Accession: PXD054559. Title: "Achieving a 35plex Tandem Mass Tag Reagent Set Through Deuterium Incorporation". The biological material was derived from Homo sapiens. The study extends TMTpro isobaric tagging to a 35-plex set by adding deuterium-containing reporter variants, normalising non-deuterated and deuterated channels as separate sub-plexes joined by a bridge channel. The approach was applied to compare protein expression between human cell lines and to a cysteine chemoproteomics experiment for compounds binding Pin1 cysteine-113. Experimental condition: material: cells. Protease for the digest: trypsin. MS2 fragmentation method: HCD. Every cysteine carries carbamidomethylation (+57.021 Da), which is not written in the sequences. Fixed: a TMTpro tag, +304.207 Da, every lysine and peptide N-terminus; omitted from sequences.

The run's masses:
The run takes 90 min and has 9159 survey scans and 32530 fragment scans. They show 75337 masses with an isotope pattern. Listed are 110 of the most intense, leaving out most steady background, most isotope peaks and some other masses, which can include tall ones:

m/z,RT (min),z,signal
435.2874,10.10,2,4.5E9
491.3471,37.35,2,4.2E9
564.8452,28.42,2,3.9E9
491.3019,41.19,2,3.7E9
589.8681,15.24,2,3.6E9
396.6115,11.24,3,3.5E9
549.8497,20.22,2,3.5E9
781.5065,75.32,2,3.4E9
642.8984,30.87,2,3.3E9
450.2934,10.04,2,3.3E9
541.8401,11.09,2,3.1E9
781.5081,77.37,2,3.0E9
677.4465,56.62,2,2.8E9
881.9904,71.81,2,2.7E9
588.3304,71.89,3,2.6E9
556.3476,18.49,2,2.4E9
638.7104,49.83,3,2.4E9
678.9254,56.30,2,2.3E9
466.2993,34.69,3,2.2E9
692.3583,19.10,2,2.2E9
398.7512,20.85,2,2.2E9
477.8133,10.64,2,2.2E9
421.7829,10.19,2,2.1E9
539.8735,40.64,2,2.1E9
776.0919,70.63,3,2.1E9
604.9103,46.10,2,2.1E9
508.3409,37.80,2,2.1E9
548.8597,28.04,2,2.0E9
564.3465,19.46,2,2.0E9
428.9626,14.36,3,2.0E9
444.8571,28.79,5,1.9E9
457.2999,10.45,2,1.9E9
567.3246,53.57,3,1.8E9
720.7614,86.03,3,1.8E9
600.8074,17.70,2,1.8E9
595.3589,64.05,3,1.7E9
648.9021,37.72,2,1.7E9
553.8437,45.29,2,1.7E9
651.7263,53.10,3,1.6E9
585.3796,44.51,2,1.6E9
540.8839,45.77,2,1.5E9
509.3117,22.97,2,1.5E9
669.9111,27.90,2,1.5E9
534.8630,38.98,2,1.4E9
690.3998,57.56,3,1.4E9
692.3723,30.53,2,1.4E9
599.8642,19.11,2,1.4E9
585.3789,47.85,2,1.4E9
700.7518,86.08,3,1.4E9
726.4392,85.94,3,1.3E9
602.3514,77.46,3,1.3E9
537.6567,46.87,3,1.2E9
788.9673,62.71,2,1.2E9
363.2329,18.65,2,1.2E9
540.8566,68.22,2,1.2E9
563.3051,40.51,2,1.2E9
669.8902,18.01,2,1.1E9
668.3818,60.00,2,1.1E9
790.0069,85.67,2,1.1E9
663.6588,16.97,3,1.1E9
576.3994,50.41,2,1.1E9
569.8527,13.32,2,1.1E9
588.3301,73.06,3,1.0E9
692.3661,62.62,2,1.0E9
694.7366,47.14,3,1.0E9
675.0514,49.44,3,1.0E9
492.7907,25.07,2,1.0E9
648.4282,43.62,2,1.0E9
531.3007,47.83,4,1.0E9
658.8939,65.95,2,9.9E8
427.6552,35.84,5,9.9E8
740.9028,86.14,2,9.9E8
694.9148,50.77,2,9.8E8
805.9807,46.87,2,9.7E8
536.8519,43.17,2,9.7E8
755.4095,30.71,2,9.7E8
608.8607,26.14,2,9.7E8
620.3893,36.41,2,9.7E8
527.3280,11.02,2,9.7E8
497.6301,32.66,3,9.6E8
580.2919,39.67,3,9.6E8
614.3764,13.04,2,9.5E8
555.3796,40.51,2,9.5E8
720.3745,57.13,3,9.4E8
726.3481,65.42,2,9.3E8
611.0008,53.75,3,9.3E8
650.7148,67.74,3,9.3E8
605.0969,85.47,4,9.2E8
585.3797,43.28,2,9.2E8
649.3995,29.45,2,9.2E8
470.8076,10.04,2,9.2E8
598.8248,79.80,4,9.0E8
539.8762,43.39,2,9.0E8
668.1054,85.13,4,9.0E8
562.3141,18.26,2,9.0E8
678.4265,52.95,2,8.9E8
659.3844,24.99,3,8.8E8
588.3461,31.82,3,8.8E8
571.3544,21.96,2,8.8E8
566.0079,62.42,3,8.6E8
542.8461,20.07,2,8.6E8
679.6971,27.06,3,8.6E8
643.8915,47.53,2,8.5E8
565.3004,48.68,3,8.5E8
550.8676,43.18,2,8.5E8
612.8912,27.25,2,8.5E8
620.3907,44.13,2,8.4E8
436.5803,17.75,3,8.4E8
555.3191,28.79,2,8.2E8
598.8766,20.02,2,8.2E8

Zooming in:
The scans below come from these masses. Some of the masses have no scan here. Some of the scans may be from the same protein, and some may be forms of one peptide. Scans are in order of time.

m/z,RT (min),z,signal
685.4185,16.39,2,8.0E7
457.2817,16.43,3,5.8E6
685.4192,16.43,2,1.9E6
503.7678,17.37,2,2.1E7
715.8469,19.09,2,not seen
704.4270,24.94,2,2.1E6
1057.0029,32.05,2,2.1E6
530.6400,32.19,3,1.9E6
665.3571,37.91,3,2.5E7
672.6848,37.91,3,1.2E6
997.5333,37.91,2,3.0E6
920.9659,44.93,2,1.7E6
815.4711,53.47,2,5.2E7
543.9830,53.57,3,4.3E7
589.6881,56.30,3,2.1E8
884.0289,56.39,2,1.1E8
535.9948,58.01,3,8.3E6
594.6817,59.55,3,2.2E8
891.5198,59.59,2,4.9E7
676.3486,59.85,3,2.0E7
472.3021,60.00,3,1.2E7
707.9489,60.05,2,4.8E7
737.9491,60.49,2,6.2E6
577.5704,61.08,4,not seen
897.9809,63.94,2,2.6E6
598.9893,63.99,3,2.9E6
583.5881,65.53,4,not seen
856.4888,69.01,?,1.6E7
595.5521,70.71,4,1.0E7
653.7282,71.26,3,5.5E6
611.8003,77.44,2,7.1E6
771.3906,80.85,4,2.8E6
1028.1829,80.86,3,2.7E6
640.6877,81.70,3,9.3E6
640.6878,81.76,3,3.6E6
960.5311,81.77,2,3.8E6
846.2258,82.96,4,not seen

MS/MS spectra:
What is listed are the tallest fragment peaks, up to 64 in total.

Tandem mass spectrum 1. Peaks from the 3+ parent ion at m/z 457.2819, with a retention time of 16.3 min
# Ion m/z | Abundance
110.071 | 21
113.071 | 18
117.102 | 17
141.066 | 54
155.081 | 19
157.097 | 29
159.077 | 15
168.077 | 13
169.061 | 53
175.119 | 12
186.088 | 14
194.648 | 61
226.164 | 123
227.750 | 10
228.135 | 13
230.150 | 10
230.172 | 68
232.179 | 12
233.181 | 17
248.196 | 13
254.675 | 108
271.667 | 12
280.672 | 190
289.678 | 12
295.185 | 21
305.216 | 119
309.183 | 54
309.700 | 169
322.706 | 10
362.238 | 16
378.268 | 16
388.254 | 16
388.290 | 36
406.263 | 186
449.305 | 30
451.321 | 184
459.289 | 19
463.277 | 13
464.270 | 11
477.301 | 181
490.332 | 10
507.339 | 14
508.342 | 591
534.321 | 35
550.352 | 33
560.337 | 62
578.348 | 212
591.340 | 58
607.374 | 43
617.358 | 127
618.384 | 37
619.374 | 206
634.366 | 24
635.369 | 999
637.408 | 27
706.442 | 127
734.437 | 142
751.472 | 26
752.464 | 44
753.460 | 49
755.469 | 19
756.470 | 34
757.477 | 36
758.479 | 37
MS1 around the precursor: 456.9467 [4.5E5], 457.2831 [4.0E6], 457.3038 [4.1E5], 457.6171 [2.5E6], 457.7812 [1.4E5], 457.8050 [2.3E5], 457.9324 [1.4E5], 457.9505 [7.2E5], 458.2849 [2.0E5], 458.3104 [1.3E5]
Labelled peaks:
| m/z | ion |
|---|---|
| 141.07 | int TG-H2O |
| 157.10 | int GV |
| 159.08 | int TG |
| 186.09 | int QG |
| 226.16 | y1++ |
| 228.14 | int VQ |
| 254.68 | y2++ |
| 305.22 | whole tag |
| 378.27 | a1+ |
| 406.26 | b1+ |
| 449.31 | a2+ |
| 451.32 | y1+ |
| 459.29 | b2-H2O+ |
| 477.30 | b2+ |
| 490.33 | y2-H2O+ |
| 508.34 | y2+ |
| 550.35 | a3+ |
| 560.34 | b3-H2O+ |
| 578.35 | b3+ |
| 607.37 | a4+ |
| 617.36 | b4-H2O+ |
| 619.37 | y3-NH3+ |
| 635.37 | b4+ |
| 706.44 | a5+ |
| 734.44 | b5+ |
Sequence: TATGVQGK, probability 0.99
Source protein: Rab GTPase-activating protein 1 (RABGAP1, Q9Y3P9)

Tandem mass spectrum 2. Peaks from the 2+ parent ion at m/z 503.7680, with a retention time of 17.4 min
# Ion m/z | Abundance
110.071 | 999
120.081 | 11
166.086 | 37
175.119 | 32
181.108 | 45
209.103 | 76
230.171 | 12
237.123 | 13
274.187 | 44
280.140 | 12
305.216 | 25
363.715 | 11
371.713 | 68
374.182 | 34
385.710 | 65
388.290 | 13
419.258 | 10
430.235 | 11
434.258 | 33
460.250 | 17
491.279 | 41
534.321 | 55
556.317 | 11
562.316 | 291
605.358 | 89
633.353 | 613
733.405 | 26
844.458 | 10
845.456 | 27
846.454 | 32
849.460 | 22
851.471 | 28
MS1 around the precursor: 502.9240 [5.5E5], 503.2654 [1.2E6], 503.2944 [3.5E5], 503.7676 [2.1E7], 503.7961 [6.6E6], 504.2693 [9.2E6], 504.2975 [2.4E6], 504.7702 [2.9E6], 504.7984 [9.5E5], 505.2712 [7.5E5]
Labelled peaks:
| m/z | ion |
|---|---|
| 110.07 | imm(H) |
| 120.08 | imm(F) |
| 166.09 | y1+ |
| 181.11 | int AH-CO |
| 209.10 | int AH |
| 237.12 | y2+ |
| 280.14 | int AAH |
| 305.22 | whole tag |
| 374.18 | y3+ |
| 385.71 | b5++ |
| 434.26 | b1+ |
| 491.28 | b2+ |
| 534.32 | a3+ |
| 562.32 | b3+ |
| 605.36 | a4+ |
| 633.35 | b4+ |
Sequence: EGAAHAF, probability 0.98
Source protein: F-actin-capping protein subunit alpha-1 (CAPZA1, P52907) (or a close relative)

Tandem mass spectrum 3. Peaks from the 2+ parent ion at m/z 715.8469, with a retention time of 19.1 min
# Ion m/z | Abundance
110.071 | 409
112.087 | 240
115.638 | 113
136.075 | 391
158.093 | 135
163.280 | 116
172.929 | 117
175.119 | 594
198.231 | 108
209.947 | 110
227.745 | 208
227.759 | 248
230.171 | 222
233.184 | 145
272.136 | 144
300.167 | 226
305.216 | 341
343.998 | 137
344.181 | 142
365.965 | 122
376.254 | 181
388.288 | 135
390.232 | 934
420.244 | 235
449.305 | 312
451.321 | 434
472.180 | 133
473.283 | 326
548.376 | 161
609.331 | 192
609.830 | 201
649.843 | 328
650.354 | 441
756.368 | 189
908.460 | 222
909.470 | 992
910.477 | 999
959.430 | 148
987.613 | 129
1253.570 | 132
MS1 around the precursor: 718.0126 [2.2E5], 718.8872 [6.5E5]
Labelled peaks: nothing assigned
Sequence: no confident match

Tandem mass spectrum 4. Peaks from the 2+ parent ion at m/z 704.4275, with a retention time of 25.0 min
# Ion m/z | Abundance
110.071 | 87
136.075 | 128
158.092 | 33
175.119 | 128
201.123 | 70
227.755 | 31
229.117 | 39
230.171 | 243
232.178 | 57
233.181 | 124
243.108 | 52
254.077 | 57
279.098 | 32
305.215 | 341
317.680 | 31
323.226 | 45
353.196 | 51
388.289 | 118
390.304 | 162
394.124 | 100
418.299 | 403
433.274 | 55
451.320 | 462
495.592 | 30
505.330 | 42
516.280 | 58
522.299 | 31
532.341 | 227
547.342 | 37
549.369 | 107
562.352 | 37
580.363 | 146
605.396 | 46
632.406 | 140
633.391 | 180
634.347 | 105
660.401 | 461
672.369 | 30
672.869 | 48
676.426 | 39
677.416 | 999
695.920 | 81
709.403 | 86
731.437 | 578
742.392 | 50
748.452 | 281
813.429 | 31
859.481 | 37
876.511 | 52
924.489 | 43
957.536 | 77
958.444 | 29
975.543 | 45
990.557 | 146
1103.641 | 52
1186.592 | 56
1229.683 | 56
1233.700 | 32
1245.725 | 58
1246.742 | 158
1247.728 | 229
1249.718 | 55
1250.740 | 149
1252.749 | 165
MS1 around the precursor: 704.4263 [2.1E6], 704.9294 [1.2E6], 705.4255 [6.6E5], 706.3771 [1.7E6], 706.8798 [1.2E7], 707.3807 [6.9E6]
Labelled peaks:
| m/z | ion |
|---|---|
| 243.11 | int NQ |
| 305.22 | whole tag |
| 390.30 | a1+ |
| 418.30 | b1+ |
| 451.32 | y1+ |
| 532.34 | b2+ |
| 562.35 | y2-H2O+ |
| 580.36 | y2+ |
| 632.41 | a3+ |
| 660.40 | b3+ |
| 677.42 | y3+ |
| 695.92 | precursor-NH3++ |
| 731.44 | b4+ |
| 748.45 | y4+ |
| 859.48 | y5-NH3+ |
| 876.51 | y5+ |
| 957.54 | b6+ |
| 990.56 | y6+ |
Sequence: LNQAPEK, probability 0.99
Source protein: Myotubularin-related protein 13 (SBF2, Q86WG5)

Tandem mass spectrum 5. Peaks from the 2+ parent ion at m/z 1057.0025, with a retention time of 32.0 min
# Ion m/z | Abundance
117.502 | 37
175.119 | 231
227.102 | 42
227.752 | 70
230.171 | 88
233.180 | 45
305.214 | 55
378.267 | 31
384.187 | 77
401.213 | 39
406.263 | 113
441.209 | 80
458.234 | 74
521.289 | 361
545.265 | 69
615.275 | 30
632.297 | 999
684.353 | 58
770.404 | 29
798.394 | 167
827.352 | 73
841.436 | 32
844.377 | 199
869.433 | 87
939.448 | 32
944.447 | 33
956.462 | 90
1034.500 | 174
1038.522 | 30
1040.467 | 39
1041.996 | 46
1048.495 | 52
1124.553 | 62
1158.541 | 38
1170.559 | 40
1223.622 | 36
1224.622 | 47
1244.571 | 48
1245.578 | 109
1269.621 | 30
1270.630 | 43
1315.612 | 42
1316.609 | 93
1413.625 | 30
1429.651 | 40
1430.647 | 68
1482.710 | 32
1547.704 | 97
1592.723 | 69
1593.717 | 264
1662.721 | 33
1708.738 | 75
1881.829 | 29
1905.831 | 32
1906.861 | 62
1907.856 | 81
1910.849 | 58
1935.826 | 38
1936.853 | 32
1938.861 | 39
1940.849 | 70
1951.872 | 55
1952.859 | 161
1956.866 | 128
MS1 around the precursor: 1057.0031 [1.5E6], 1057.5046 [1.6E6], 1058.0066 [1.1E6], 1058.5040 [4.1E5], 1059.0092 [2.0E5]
Labelled peaks: nothing assigned
Sequence: unassigned

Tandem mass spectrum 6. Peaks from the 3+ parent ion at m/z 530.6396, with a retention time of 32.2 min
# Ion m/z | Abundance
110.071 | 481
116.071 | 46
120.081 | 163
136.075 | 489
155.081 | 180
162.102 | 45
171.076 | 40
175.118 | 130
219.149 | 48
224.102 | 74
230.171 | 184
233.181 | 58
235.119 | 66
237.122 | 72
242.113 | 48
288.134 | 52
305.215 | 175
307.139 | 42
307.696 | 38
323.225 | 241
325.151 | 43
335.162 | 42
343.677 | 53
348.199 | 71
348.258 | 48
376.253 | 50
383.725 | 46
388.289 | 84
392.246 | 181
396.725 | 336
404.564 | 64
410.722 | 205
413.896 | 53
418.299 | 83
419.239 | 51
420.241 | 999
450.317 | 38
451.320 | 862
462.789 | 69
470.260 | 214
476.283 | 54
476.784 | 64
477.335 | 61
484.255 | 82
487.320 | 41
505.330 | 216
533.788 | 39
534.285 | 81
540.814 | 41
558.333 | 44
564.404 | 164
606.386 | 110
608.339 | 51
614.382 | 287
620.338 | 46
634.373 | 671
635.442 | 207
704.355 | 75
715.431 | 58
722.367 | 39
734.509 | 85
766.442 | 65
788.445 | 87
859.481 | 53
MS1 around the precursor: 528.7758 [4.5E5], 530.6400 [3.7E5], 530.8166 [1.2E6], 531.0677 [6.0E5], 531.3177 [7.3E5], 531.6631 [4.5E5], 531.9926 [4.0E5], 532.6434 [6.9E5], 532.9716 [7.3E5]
Labelled peaks:
| m/z | ion |
|---|---|
| 136.08 | imm(Y) |
| 224.10 | int PGS-H2O |
| 242.11 | int PGS |
| 305.22 | whole tag |
| 307.70 | y2++ |
| 392.25 | b1+ |
| 451.32 | y1+ |
| 470.26 | y6-NH3++ |
| 477.34 | a2+ |
| 487.32 | b2-H2O+ |
| 505.33 | b2+ |
| 534.29 | y7-H2O++ |
| 614.38 | y2+ |
| 634.37 | b3+ |
| 715.43 | y3+ |
| 788.45 | b5+ |
| 859.48 | y5+ |
Sequence: SLEPGSTYK, probability 0.99
Source protein: Cell adhesion molecule-related/down-regulated by oncogenes (CDON, Q4KMG0)

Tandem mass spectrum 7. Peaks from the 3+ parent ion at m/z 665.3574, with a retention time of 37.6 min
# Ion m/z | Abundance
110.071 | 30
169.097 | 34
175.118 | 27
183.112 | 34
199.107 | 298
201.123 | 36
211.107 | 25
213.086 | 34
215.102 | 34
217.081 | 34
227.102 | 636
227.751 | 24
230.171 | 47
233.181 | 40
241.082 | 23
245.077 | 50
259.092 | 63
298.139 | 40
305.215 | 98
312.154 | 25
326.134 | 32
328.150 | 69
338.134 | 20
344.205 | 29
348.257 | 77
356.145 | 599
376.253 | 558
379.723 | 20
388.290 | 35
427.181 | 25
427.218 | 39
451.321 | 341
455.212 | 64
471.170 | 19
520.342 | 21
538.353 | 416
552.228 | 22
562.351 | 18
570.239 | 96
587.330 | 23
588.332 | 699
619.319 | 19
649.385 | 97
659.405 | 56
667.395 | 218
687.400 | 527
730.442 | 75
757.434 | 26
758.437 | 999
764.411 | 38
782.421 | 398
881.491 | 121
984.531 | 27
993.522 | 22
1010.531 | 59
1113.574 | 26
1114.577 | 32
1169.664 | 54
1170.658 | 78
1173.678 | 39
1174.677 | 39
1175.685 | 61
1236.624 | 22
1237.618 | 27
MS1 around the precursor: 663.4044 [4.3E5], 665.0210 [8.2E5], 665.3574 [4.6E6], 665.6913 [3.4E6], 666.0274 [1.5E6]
Labelled peaks:
| m/z | ion |
|---|---|
| 169.10 | int AP |
| 199.11 | int PE-CO |
| 213.09 | int PD |
| 215.10 | int DV |
| 217.08 | int ES |
| 227.10 | int PE |
| 241.08 | int EE-H2O |
| 245.08 | int DE |
| 259.09 | int EE |
| 298.14 | int APE |
| 305.22 | whole tag |
| 312.15 | int PDV |
| 338.13 | int PEE-H2O |
| 348.26 | a1+ |
| 356.15 | int PEE |
| 376.25 | b1+ |
| 427.18 | int APEE |
| 451.32 | y1+ |
| 455.21 | int PEEV |
| 520.34 | y2-H2O+ |
| 538.35 | y2+ |
| 570.24 | int PEEVD |
| 588.33 | b3+ |
| 649.39 | y3-H2O+ |
| 659.41 | a4+ |
| 667.40 | y3+ |
| 687.40 | b4+ |
| 730.44 | a5+ |
| 758.44 | b5+ |
| 764.41 | y4-H2O+ |
| 782.42 | y4+ |
| 881.49 | y5+ |
| 984.53 | b7+ |
| 1010.53 | y6+ |
| 1113.57 | b8+ |
| 1114.58 | b8+ isotope |
| 1236.62 | y8+ |
| 1237.62 | y8+ isotope |
Sequence: APDVAPEEVDESK, probability 0.99
Source protein: Neurabin-2 (PPP1R9B, Q96SB3)

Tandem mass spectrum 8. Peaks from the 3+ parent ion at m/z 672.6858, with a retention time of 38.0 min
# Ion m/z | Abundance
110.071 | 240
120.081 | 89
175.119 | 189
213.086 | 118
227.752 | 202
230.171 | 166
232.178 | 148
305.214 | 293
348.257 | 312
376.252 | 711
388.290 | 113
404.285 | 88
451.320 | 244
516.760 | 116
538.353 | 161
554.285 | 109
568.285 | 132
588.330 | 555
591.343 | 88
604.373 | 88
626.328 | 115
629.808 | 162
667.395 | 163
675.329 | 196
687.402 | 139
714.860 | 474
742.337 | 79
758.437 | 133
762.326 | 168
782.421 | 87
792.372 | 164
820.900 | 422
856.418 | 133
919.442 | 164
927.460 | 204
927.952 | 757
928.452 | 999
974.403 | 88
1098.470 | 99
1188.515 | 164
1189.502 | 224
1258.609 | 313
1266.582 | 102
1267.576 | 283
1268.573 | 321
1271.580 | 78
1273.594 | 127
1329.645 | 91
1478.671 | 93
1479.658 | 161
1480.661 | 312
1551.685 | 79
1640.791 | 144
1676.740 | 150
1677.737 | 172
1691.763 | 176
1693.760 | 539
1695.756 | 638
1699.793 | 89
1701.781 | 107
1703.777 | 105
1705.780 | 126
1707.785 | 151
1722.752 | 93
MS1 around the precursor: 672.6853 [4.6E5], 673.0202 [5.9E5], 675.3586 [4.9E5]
Against scan 7, the neutral mass is about 21.99 Da heavier. Recurring here: scan 7's b1+, b3+, b4+, b5+, y1+, y2+, y3+ and y4+. Moved by the same mass: that scan's y8+ to 1258.61.
Labelled peaks:
| m/z | ion |
|---|---|
| 305.21 | whole tag |
| 348.26 | a1+ |
| 376.25 | b1+ |
| 451.32 | y1+ |
| 516.76 | y6++ |
| 538.35 | y2+ |
| 588.33 | b3+ |
| 629.81 | y8++ |
| 667.40 | y3+ |
| 687.40 | b4+ |
| 714.86 | y10++ |
| 758.44 | b5+ |
| 782.42 | y4+ |
| 820.90 | y12++ |
| 1258.61 | y8+ |
| 1329.65 | y9+ |
| 1640.79 | y12+ |
Sequence: APDVAPEEVDESK with a sodium ion in place of a proton (+21.982 Da) (unlocalised), probability 0.90
Source protein: Neurabin-2 (PPP1R9B, Q96SB3)

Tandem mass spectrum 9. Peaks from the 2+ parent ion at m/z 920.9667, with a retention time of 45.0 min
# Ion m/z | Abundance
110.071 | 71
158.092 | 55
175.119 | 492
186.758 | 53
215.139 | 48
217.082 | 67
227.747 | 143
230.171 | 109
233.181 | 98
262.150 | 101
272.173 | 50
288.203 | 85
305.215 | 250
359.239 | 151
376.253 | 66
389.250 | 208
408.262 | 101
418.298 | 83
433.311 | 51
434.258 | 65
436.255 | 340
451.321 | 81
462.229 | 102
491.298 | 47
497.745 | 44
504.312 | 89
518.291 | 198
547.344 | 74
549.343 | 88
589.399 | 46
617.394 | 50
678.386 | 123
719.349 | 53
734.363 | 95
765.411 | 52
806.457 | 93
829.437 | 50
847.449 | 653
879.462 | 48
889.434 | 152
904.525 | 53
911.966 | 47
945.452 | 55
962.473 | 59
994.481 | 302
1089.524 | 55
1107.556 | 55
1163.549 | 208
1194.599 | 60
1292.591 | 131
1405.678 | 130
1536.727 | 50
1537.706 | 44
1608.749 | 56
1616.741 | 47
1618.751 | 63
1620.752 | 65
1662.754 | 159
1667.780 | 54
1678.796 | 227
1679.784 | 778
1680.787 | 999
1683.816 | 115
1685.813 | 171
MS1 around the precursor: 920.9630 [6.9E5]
Labelled peaks:
| m/z | ion |
|---|---|
| 158.09 | y1-NH3+ |
| 175.12 | y1+ |
| 215.14 | int TI |
| 217.08 | int ES |
| 288.20 | y2+ |
| 305.22 | whole tag |
| 389.25 | y3+ |
| 408.26 | a1+ |
| 436.26 | b1+ |
| 518.29 | y4+ |
| 549.34 | b2+ |
| 678.39 | b3+ |
| 734.36 | y6+ |
| 765.41 | b4+ |
| 829.44 | y7-H2O+ |
| 847.45 | y7+ |
| 879.46 | b5+ |
| 911.97 | precursor-H2O++ |
| 945.45 | y8-NH3+ |
| 962.47 | y8+ |
| 994.48 | b6+ |
| 1107.56 | b7+ |
| 1163.55 | y10+ |
| 1194.60 | b8+ |
| 1292.59 | y11+ |
| 1405.68 | y12+ |
Sequence: MIESNDISEETIR, probability 0.99
Source protein: CAP-Gly domain-containing linker protein 2 (CLIP2, Q9UDT6)

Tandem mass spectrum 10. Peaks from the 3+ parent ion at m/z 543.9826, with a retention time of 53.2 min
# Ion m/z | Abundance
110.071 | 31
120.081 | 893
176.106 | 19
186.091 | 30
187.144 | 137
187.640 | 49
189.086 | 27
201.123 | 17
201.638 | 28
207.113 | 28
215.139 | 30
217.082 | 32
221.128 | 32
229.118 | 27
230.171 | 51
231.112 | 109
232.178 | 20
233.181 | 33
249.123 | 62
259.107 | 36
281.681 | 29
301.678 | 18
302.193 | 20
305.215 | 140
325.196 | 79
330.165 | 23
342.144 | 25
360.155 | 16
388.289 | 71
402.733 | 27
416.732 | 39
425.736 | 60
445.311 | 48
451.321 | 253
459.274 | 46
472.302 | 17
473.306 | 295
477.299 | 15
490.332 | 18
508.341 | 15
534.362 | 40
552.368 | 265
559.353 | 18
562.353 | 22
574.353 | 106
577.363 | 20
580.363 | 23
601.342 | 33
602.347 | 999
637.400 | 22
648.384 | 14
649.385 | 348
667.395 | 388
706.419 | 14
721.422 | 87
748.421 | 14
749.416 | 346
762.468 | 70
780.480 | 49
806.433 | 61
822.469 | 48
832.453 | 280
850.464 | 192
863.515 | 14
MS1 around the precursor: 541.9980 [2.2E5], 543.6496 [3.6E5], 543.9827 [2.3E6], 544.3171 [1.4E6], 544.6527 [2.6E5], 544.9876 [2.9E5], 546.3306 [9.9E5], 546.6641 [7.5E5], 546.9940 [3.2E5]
Labelled peaks:
| m/z | ion |
|---|---|
| 120.08 | imm(F) |
| 187.14 | int TI-CO |
| 189.09 | int DT-CO |
| 201.12 | int ID-CO |
| 215.14 | int TI |
| 217.08 | int DT |
| 221.13 | int FT-CO |
| 229.12 | int ID |
| 231.11 | int FT-H2O |
| 249.12 | int FT |
| 305.22 | whole tag |
| 325.20 | y3-H2O++ |
| 330.17 | int TID |
| 445.31 | a2+ |
| 451.32 | y1+ |
| 473.31 | b2+ |
| 534.36 | y2-H2O+ |
| 552.37 | y2+ |
| 574.35 | a3+ |
| 602.35 | b3+ |
| 649.39 | y3-H2O+ |
| 667.40 | y3+ |
| 721.42 | a4+ |
| 749.42 | b4+ |
| 762.47 | y4-H2O+ |
| 780.48 | y4+ |
| 822.47 | a5+ |
| 832.45 | b5-H2O+ |
| 850.46 | b5+ |
| 863.52 | y5-H2O+ |
Sequence: PAEFTIDTK, probability 0.99
Source protein: Filamin-B (FLNB, O75369)

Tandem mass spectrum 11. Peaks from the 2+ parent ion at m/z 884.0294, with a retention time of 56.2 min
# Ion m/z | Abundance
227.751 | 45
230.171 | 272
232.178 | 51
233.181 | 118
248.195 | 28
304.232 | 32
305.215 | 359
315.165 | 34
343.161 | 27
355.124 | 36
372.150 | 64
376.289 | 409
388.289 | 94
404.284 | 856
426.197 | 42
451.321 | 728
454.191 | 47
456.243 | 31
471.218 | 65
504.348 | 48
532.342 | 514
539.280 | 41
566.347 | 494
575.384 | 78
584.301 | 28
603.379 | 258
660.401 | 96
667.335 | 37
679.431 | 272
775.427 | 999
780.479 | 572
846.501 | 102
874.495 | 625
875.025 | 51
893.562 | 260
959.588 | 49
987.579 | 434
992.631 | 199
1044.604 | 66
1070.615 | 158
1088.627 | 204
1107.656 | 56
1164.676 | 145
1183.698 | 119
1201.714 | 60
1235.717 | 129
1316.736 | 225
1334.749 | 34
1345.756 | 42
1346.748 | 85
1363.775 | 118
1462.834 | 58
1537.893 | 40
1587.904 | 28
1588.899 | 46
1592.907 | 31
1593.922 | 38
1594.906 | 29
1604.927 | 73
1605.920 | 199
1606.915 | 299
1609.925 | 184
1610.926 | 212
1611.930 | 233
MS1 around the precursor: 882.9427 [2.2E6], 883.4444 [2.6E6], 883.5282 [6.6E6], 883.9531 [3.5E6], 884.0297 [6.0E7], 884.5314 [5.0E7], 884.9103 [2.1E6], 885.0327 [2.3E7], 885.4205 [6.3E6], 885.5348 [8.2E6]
Labelled peaks:
| m/z | ion |
|---|---|
| 305.22 | whole tag |
| 343.16 | int AGDV |
| 372.15 | int QAGD |
| 376.29 | a1+ |
| 404.28 | b1+ |
| 451.32 | y1+ |
| 504.35 | a2+ |
| 532.34 | b2+ |
| 566.35 | y2+ |
| 575.38 | a3+ |
| 603.38 | b3+ |
| 660.40 | b4+ |
| 679.43 | y3+ |
| 775.43 | b5+ |
| 780.48 | y4+ |
| 846.50 | a6+ |
| 874.50 | b6+ |
| 875.03 | precursor-H2O++ |
| 893.56 | y5+ |
| 959.59 | a7+ |
| 987.58 | b7+ |
| 992.63 | y6+ |
| 1070.62 | b8-H2O+ |
| 1088.63 | b8+ |
| 1107.66 | y7+ |
| 1164.68 | y8+ |
| 1183.70 | b9-H2O+ |
| 1201.71 | b9+ |
| 1235.72 | y9+ |
| 1316.74 | b10+ |
| 1345.76 | y10-H2O+ |
| 1346.75 | y10-NH3+ |
| 1363.78 | y10+ |
Sequence: VQAGDVITIDK, probability 0.99
Source protein: RuvB-like 2 (RUVBL2, Q9Y230)

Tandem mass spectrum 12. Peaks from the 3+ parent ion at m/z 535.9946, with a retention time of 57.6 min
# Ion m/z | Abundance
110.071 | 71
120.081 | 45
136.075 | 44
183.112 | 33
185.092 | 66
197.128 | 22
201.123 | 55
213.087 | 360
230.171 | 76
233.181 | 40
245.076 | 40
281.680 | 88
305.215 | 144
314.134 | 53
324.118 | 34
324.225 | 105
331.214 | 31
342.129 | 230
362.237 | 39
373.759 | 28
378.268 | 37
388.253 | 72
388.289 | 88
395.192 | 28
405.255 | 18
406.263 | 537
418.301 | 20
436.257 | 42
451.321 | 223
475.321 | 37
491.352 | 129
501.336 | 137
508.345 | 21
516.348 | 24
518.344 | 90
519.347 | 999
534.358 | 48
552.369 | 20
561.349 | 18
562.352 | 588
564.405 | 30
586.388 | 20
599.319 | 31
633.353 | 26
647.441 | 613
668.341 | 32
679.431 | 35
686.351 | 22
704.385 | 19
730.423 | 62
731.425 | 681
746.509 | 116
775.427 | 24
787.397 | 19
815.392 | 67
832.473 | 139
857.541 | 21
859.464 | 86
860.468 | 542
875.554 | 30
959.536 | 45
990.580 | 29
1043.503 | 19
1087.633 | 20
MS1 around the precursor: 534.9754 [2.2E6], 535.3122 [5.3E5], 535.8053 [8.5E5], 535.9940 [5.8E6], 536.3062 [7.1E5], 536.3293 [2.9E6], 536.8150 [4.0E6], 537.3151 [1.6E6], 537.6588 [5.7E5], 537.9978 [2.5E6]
Labelled peaks:
| m/z | ion |
|---|---|
| 185.09 | int PD-CO |
| 197.13 | int LT[Dehydrated] |
| 213.09 | int PD |
| 245.08 | int DE |
| 305.22 | whole tag |
| 324.12 | int PDE-H2O |
| 324.23 | y3++ |
| 342.13 | int PDE |
| 373.76 | y4++ |
| 378.27 | a1+ |
| 406.26 | b1+ |
| 451.32 | y1+ |
| 491.35 | a2+ |
| 501.34 | b2-H2O+ |
| 516.35 | y2-H2O+ |
| 519.35 | b2+ |
| 534.36 | y2+ |
| 647.44 | y3+ |
| 731.43 | b4+ |
| 746.51 | y4+ |
| 832.47 | a5+ |
| 857.54 | y5-H2O+ |
| 860.47 | b5+ |
| 875.55 | y5+ |
| 959.54 | b6+ |
| 990.58 | y6+ |
| 1087.63 | y7+ |
Sequence: TLPDEVLT[Dehydrated]K, probability 0.90
Source protein: Apoptosis inhibitor 5 (API5, Q9BZZ5)

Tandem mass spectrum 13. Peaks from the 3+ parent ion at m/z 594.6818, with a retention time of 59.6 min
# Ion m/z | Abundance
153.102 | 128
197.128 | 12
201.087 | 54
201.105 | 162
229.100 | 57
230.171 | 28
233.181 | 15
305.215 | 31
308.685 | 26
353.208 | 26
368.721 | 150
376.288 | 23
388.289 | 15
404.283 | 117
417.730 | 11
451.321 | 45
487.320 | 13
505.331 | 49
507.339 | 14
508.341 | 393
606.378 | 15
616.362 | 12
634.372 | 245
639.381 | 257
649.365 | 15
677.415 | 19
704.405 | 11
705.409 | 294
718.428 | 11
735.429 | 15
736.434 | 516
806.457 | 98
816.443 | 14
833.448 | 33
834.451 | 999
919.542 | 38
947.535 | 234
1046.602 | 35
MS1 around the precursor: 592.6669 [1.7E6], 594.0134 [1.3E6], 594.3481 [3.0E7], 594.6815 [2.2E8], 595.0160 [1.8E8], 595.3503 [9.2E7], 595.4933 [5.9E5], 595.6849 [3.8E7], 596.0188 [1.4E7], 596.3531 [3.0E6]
Labelled peaks:
| m/z | ion |
|---|---|
| 197.13 | int VP |
| 201.09 | int EA |
| 201.11 | int PM-CO |
| 229.10 | int PM |
| 305.22 | whole tag |
| 368.72 | y4++ |
| 376.29 | a1+ |
| 404.28 | b1+ |
| 451.32 | y1+ |
| 487.32 | b2-H2O+ |
| 505.33 | b2+ |
| 508.34 | y2+ |
| 606.38 | a3+ |
| 616.36 | b3-H2O+ |
| 634.37 | b3+ |
| 639.38 | y3+ |
| 677.42 | a4+ |
| 705.41 | b4+ |
| 718.43 | y4-H2O+ |
| 736.43 | y4+ |
| 806.46 | a5+ |
| 816.44 | b5-H2O+ |
| 834.45 | b5+ |
| 919.54 | a6+ |
| 947.54 | b6+ |
| 1046.60 | b7+ |
Sequence: VTEAEIVPMGK, probability 0.99
Source protein: Filamin-B (FLNB, O75369)

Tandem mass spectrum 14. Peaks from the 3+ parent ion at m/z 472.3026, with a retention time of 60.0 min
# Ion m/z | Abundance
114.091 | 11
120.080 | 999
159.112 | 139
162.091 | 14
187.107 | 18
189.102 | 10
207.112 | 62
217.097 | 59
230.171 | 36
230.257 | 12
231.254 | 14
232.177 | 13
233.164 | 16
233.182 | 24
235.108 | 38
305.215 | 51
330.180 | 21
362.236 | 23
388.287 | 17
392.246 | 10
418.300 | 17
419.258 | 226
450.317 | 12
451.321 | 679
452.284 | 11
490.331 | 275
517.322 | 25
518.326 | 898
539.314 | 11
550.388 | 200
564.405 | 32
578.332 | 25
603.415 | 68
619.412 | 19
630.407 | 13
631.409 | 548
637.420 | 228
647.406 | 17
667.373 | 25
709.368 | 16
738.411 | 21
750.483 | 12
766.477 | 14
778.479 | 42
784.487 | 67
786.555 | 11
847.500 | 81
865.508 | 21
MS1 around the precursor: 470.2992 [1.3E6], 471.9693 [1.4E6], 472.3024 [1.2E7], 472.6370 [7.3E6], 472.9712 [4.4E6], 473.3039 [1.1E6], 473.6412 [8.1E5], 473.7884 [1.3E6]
Labelled peaks:
| m/z | ion |
|---|---|
| 120.08 | imm(F) |
| 159.11 | int SV-CO |
| 187.11 | int SV |
| 207.11 | int FS-CO |
| 217.10 | int FS-H2O |
| 235.11 | int FS |
| 305.22 | whole tag |
| 362.24 | b1+ |
| 419.26 | b2+ |
| 451.32 | y1+ |
| 490.33 | a3+ |
| 518.33 | b3+ |
| 550.39 | y2+ |
| 603.42 | a4+ |
| 619.41 | y3-H2O+ |
| 631.41 | b4+ |
| 637.42 | y3+ |
| 750.48 | a5+ |
| 766.48 | y4-H2O+ |
| 778.48 | b5+ |
| 784.49 | y4+ |
| 847.50 | b6-H2O+ |
| 865.51 | b6+ |
Sequence: GGVIFSVK, probability 0.99
Source protein: ESF1 homolog (ESF1, Q9H501)

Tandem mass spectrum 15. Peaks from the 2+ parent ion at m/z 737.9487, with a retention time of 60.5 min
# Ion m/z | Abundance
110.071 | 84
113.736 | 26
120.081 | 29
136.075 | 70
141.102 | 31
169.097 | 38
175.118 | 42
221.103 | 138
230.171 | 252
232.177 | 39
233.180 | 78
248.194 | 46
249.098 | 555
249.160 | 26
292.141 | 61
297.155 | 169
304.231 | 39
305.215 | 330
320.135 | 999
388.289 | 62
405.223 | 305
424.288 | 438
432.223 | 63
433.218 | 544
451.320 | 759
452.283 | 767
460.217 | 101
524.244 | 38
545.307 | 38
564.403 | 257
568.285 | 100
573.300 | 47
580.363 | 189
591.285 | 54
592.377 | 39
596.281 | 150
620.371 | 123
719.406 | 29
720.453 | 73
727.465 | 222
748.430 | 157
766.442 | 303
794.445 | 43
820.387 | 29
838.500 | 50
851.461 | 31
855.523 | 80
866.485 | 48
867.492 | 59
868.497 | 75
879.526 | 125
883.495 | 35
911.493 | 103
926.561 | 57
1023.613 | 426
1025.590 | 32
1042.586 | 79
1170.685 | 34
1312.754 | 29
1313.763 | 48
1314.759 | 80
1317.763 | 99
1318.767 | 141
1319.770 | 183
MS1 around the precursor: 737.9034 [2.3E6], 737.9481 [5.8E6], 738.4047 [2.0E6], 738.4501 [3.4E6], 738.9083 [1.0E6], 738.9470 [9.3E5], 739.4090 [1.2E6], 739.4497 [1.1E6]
Labelled peaks:
| m/z | ion |
|---|---|
| 120.08 | imm(F) |
| 136.08 | imm(Y) |
| 297.16 | int PAQ |
| 305.22 | whole tag |
| 424.29 | a1+ |
| 451.32 | y1+ |
| 452.28 | b1+ |
| 460.22 | int PAQY |
| 564.40 | y2+ |
| 573.30 | int PAQYL |
| 592.38 | a3+ |
| 620.37 | b3+ |
| 727.47 | y3+ |
| 748.43 | b4+ |
| 838.50 | y4-NH3+ |
| 855.52 | y4+ |
| 883.50 | a5+ |
| 911.49 | b5+ |
| 926.56 | y5+ |
| 1023.61 | y6+ |
Sequence: FPAQYLK, probability 0.99
Source protein: Superkiller complex protein 2 (SKIC2, Q15477)

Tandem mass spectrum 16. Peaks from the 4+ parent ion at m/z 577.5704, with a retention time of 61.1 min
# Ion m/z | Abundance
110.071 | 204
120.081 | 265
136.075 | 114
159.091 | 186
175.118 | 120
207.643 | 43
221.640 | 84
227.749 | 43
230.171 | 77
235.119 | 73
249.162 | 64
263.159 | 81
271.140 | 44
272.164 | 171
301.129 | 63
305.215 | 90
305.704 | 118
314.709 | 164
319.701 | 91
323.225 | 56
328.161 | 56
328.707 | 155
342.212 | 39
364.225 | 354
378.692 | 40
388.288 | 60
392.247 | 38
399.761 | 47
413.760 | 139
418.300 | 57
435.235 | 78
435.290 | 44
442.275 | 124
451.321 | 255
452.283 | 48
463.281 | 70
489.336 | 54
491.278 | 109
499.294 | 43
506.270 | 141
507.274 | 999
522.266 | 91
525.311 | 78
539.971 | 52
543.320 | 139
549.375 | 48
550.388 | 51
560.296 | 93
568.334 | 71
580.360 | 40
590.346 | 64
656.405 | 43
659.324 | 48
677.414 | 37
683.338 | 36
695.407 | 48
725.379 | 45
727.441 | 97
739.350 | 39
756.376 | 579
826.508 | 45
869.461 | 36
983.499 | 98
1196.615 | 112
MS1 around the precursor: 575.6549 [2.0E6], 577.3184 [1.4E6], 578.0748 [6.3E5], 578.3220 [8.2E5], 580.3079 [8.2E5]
Labelled peaks:
| m/z | ion |
|---|---|
| 110.07 | imm(H) |
| 136.08 | imm(Y) |
| 159.09 | imm(W) |
| 175.12 | y1+ |
| 221.64 | b1++ |
| 235.12 | int PH |
| 263.16 | b2-H2O++ |
| 271.14 | int GVN |
| 272.16 | b2++ |
| 301.13 | int WGG |
| 305.22 | whole tag |
| 319.70 | b3-H2O++ |
| 328.16 | int GGVN |
| 328.71 | b3++ |
| 364.23 | b4++ |
| 378.69 | y6++ |
| 413.76 | b5++ |
| 435.24 | y3+ |
| 442.28 | b1+ |
| 522.27 | y4+ |
| 525.31 | b2-H2O+ |
| 543.32 | b2+ |
| 656.41 | b3+ |
| 659.32 | y5+ |
| 683.34 | y12-NH3++ |
| 727.44 | b4+ |
| 739.35 | y6-NH3+ |
| 756.38 | y6+ |
| 826.51 | b5+ |
| 869.46 | y7+ |
| 983.50 | y8+ |
| 1196.62 | y11+ |
Sequence: HTIAVVWGGVNIPHSPYR, probability 0.99
Source protein: Filamin-B (FLNB, O75369)

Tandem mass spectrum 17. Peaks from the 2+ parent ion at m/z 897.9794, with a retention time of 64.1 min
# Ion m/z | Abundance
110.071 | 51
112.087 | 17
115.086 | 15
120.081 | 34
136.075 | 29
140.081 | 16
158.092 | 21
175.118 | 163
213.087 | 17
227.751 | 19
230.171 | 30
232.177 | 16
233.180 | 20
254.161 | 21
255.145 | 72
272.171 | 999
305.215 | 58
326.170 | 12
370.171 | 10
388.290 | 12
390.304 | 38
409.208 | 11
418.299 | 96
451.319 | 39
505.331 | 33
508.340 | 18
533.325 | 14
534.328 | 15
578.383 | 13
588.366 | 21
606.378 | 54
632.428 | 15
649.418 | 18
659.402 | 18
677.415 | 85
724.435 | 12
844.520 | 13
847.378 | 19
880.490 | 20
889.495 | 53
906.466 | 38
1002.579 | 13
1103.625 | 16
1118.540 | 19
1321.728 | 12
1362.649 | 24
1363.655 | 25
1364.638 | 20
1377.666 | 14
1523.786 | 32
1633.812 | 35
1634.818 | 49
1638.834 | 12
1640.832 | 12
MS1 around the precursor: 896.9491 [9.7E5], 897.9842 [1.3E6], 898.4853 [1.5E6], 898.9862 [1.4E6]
Labelled peaks:
| m/z | ion |
|---|---|
| 112.09 | imm(R-NH3) |
| 120.08 | imm(F) |
| 158.09 | y1-NH3+ |
| 175.12 | y1+ |
| 213.09 | int PD |
| 254.16 | y2-H2O+ |
| 255.15 | y2-NH3+ |
| 272.17 | y2+ |
| 305.22 | whole tag |
| 326.17 | int PDL |
| 370.17 | y3-NH3+ |
| 390.30 | a1+ |
| 418.30 | b1+ |
| 505.33 | b2+ |
| 578.38 | a3+ |
| 588.37 | b3-H2O+ |
| 606.38 | b3+ |
| 649.42 | a4+ |
| 659.40 | b4-H2O+ |
| 677.42 | b4+ |
| 889.50 | b6+ |
| 906.47 | y8+ |
| 1002.58 | b7+ |
| 1103.63 | b8+ |
| 1118.54 | y10+ |
| 1321.73 | b10+ |
| 1377.67 | y13+ |
| 1523.79 | b12+ |
Sequence: LSTAPDLTAFSDPR, probability 0.99
Source protein: Runt-related transcription factor 1 (RUNX1, Q01196)

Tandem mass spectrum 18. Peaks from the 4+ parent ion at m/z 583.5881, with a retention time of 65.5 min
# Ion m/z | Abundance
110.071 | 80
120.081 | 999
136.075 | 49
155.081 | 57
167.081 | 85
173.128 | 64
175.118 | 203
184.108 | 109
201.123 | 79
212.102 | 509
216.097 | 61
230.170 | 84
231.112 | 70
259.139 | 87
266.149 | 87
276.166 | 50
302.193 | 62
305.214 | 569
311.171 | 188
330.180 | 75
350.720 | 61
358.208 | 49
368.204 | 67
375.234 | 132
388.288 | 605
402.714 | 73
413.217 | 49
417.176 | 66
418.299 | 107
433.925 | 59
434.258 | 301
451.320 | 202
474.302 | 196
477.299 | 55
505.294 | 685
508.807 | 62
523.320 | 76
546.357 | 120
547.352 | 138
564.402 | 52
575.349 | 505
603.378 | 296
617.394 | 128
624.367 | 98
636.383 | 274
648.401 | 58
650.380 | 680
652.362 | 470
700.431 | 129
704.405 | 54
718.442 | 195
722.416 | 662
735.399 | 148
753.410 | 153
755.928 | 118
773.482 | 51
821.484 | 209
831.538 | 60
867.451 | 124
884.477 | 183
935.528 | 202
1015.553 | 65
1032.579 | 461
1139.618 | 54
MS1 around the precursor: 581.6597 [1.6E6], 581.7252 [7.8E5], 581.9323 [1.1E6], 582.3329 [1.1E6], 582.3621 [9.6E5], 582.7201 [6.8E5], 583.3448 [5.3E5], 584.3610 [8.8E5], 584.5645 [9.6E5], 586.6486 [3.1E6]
Labelled peaks:
| m/z | ion |
|---|---|
| 120.08 | imm(F) |
| 173.13 | int TV-CO |
| 175.12 | y1+ |
| 184.11 | int PN-CO |
| 201.12 | int TV |
| 212.10 | int PN |
| 216.10 | int TN |
| 259.14 | y2-NH3+ |
| 276.17 | y2+ |
| 305.21 | whole tag |
| 311.17 | int PNV |
| 358.21 | y3-NH3+ |
| 375.23 | y3+ |
| 434.26 | b1+ |
| 474.30 | y4+ |
| 477.30 | a2+ |
| 505.29 | b2+ |
| 547.35 | int NK |
| 575.35 | y5+ |
| 624.37 | a3+ |
| 648.40 | int TNK |
| 650.38 | b6++ |
| 652.36 | b3+ |
| 704.41 | y6-H2O+ |
| 722.42 | y6+ |
| 735.40 | b4-H2O+ |
| 753.41 | b4+ |
| 755.93 | b8++ |
| 821.48 | y7+ |
| 867.45 | b5+ |
| 935.53 | y8+ |
| 1015.55 | y9-NH3+ |
| 1032.58 | y9+ |
Sequence: EAFTNKPNVFTVVTR, probability 0.99
Source protein: Filamin-B (FLNB, O75369)

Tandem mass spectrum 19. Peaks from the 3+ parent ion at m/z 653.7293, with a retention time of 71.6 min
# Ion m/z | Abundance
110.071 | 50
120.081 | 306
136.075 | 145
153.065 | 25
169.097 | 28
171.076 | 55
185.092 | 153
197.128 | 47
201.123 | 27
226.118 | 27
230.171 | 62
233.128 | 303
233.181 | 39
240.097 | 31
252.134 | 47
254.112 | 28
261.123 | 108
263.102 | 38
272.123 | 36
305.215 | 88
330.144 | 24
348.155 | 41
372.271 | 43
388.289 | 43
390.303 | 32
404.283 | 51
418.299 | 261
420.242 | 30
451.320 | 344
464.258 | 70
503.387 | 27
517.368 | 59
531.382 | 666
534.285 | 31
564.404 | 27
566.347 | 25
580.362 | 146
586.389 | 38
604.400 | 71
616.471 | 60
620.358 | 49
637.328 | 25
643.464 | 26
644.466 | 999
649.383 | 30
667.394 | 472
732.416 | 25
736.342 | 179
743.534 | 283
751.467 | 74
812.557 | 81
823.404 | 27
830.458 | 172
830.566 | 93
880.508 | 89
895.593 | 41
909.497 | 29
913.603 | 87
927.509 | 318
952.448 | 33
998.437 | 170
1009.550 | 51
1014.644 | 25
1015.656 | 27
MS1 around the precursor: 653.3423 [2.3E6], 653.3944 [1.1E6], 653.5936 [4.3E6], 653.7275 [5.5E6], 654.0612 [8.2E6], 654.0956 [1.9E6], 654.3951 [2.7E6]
Labelled peaks:
| m/z | ion |
|---|---|
| 136.08 | imm(Y) |
| 233.13 | int PY-CO |
| 261.12 | int PY |
| 305.22 | whole tag |
| 330.14 | int PYS-H2O |
| 348.16 | int PYS |
| 390.30 | a1+ |
| 418.30 | b1+ |
| 451.32 | y1+ |
| 464.26 | y5++ |
| 503.39 | a2+ |
| 531.38 | b2+ |
| 580.36 | y2+ |
| 616.47 | a3+ |
| 644.47 | b3+ |
| 649.38 | y3-H2O+ |
| 667.39 | y3+ |
| 743.53 | b4+ |
| 812.56 | b5-H2O+ |
| 830.46 | y4+ |
| 830.57 | b5+ |
| 909.50 | y5-H2O+ |
| 913.60 | b6-H2O+ |
| 927.51 | y5+ |
| 1014.64 | b7-H2O+ |
| 1015.66 | b7-H2O+ isotope |
Sequence: LLIVSTTPYSEK, probability 0.99
Source protein: RuvB-like 2 (RUVBL2, Q9Y230)

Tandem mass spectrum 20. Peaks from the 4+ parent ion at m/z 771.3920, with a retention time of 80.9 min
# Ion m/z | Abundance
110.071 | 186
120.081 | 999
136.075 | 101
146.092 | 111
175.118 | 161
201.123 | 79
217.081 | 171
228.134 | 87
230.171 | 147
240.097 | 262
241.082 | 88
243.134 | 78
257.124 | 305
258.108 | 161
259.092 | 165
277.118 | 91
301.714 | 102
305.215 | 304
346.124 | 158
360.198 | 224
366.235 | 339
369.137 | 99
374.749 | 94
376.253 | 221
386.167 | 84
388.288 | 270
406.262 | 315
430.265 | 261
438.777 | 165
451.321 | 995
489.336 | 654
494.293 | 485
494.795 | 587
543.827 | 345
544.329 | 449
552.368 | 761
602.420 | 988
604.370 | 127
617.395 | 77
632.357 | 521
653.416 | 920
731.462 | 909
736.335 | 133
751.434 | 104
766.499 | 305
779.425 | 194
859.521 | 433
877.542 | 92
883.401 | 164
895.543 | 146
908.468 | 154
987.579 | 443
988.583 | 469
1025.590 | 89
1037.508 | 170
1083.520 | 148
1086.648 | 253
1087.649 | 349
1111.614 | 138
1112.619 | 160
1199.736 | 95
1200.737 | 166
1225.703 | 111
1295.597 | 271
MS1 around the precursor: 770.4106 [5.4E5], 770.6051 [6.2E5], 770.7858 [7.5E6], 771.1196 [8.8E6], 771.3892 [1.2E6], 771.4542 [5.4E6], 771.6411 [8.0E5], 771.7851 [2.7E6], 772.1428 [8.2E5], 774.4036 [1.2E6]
Labelled peaks:
| m/z | ion |
|---|---|
| 120.08 | imm(F) |
| 175.12 | y1+ |
| 305.22 | whole tag |
| 360.20 | y3+ |
| 406.26 | b1+ |
| 632.36 | b3+ |
| 736.34 | y6+ |
| 751.43 | a4+ |
| 779.43 | b4+ |
| 883.40 | y7+ |
| 908.47 | b5+ |
| 1037.51 | b6+ |
| 1083.52 | y9+ |
| 1295.60 | y11+ |
Sequence: TPEFEEFNGKPDSLFFNDGQR, probability 0.99
Source protein: Anoctamin-6 (ANO6, Q4KMQ2)
Likely also present: AILEQQVLSEELTTK/3 at m/z 770.78, with y1+ 451.32, b2+ 489.34, y2+ 552.37, b3+ 602.42, y3+ 653.42, b4+ 731.46, y4+ 766.50, b5+ 859.52, y5+ 895.54, b6+ 987.58, b7+ 1086.65, y7+ 1111.61, b8+ 1199.74

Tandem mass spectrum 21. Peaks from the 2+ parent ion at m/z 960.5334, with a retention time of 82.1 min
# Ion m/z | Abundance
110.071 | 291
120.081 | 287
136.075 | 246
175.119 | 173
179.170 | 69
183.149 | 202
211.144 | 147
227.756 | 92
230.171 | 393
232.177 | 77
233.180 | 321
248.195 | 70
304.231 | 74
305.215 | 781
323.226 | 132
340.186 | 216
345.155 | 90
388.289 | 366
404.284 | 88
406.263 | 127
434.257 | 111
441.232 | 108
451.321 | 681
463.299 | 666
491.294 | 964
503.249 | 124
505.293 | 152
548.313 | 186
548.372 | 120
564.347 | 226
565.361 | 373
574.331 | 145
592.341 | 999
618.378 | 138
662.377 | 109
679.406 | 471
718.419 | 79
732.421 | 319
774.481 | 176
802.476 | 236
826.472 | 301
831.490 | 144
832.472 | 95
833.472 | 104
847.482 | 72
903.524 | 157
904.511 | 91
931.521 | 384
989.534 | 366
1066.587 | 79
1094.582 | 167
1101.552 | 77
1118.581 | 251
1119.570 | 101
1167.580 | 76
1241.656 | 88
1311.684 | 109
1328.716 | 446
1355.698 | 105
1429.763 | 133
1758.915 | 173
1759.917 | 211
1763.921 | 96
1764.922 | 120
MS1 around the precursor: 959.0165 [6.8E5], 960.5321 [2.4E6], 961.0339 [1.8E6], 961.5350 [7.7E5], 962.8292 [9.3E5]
Labelled peaks:
| m/z | ion |
|---|---|
| 120.08 | imm(F) |
| 136.08 | imm(Y) |
| 183.15 | int PI-CO |
| 211.14 | int PI |
| 305.22 | whole tag |
| 340.19 | int PIE |
| 441.23 | int TPIE |
| 451.32 | y1+ |
| 463.30 | a1+ |
| 491.29 | b1+ |
| 503.25 | int PIEY |
| 564.35 | a2+ |
| 565.36 | y2+ |
| 574.33 | b2-H2O+ |
| 592.34 | b2+ |
| 662.38 | y3-NH3+ |
| 679.41 | y3+ |
| 774.48 | a4+ |
| 802.48 | b4+ |
| 826.47 | y4+ |
| 903.52 | a5+ |
| 931.52 | b5+ |
| 989.53 | y5+ |
| 1066.59 | a6+ |
| 1094.58 | b6+ |
| 1101.55 | y6-NH3+ |
| 1118.58 | y6+ |
| 1241.66 | b7+ |
| 1311.68 | y8-NH3+ |
| 1328.72 | y8+ |
| 1355.70 | b8+ |
| 1429.76 | y9+ |
Sequence: WTPIEYFNNK, probability 0.99
Source protein: Unconventional myosin-Ie (MYO1E, Q12965)

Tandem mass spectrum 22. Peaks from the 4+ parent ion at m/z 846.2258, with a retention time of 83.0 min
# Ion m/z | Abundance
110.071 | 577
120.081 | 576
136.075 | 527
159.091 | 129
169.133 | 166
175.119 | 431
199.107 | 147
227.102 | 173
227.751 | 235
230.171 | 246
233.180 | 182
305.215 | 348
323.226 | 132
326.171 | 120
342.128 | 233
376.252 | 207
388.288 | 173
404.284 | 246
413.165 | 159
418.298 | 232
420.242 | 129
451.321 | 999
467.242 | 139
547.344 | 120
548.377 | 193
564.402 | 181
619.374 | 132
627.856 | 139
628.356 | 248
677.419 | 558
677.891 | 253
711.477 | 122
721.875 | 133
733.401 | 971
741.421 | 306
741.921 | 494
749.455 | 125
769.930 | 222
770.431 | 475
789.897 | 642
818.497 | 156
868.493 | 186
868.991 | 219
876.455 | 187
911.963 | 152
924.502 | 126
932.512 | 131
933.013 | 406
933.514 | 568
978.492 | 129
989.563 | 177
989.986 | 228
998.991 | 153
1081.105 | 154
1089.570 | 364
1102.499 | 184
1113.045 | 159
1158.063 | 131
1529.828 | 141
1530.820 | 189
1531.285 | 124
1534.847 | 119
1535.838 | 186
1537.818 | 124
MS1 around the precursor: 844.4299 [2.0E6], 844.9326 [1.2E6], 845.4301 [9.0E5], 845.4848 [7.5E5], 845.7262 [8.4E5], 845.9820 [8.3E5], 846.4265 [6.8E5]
Labelled peaks:
| m/z | ion |
|---|---|
| 305.22 | whole tag |
| 451.32 | y1+ |
| 627.86 | b5++ |
| 628.36 | b5++ isotope |
| 677.42 | y3+ |
| 741.42 | b7++ |
| 741.92 | b7++ isotope |
| 769.93 | b8++ |
| 770.43 | b8++ isotope |
| 932.51 | b11++ |
| 933.01 | b11++ isotope |
| 933.51 | b11++ 2nd isotope |
| 1089.57 | y7+ |
Sequence: MKEEQVQGPVELLSIPEDAPEK with an M+3 precursor, probability 0.90
Source protein: ESF1 homolog (ESF1, Q9H501)

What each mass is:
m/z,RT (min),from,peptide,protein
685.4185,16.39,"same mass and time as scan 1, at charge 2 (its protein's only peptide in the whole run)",TATGVQGK,RABGAP1 (rests on one peptide)
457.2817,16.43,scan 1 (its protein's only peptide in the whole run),TATGVQGK,RABGAP1 (rests on one peptide)
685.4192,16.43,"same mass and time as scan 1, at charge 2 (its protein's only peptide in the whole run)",TATGVQGK,RABGAP1 (rests on one peptide)
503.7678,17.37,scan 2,EGAAHAF,CAPZA1 (or a close relative)
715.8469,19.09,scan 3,unlabelled,-
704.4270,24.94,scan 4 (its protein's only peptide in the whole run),LNQAPEK,SBF2 (rests on one peptide)
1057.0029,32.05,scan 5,unlabelled,-
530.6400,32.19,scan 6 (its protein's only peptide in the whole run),SLEPGSTYK,CDON (rests on one peptide)
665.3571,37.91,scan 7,APDVAPEEVDESK,PPP1R9B
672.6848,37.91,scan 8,APDVAPEEVDESK + a sodium ion in place of a proton (+21.982 Da) (site open),PPP1R9B
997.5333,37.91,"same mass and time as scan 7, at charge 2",APDVAPEEVDESK,PPP1R9B
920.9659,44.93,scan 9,MIESNDISEETIR,CLIP2
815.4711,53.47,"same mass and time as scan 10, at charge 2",PAEFTIDTK,FLNB
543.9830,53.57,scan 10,PAEFTIDTK,FLNB
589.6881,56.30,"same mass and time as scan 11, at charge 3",VQAGDVITIDK,RUVBL2
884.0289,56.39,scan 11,VQAGDVITIDK,RUVBL2
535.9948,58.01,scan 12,TLPDEVLT[Dehydrated]K,API5
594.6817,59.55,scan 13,VTEAEIVPMGK,FLNB
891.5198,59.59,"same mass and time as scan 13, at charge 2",VTEAEIVPMGK,FLNB
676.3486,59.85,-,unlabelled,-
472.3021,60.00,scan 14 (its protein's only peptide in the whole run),GGVIFSVK,ESF1 (rests on one peptide)
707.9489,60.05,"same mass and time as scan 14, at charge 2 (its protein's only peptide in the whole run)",GGVIFSVK,ESF1 (rests on one peptide)
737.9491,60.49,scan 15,FPAQYLK,SKIC2
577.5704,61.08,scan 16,HTIAVVWGGVNIPHSPYR,FLNB
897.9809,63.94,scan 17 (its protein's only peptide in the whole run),LSTAPDLTAFSDPR,RUNX1 (rests on one peptide)
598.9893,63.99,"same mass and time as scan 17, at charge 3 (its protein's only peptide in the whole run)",LSTAPDLTAFSDPR,RUNX1 (rests on one peptide)
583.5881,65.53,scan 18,EAFTNKPNVFTVVTR,FLNB
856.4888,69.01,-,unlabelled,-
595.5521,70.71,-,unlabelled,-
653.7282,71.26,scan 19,LLIVSTTPYSEK,RUVBL2
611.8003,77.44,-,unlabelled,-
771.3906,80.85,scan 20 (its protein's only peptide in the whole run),TPEFEEFNGKPDSLFFNDGQR,ANO6 (rests on one peptide)
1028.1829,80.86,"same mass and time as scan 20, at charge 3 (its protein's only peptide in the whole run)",TPEFEEFNGKPDSLFFNDGQR,ANO6 (rests on one peptide)
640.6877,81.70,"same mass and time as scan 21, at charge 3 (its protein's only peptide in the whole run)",WTPIEYFNNK,MYO1E (rests on one peptide)
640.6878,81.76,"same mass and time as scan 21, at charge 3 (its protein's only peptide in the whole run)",WTPIEYFNNK,MYO1E (rests on one peptide)
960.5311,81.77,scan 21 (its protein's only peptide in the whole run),WTPIEYFNNK,MYO1E (rests on one peptide)
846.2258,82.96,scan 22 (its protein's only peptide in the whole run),MKEEQVQGPVELLSIPEDAPEK with an M+3 precursor,ESF1 (rests on one peptide)

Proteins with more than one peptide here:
- Scans 10, 13, 16 and 18: 4 peptides of Filamin-B (FLNB, O75369). These scans cover residues 716-733, 1058-1066, 1340-1354 and 2140-2150 of its 2602 residues.
- Scans 11 and 19: 2 peptides of RuvB-like 2 (RUVBL2, Q9Y230). These scans cover residues 187-197 and 354-365 of its 463 residues.
- Scans 14 and 22: 2 peptides of ESF1 homolog (ESF1, Q9H501). These scans cover residues 376-383 and 394-415 of its 851 residues.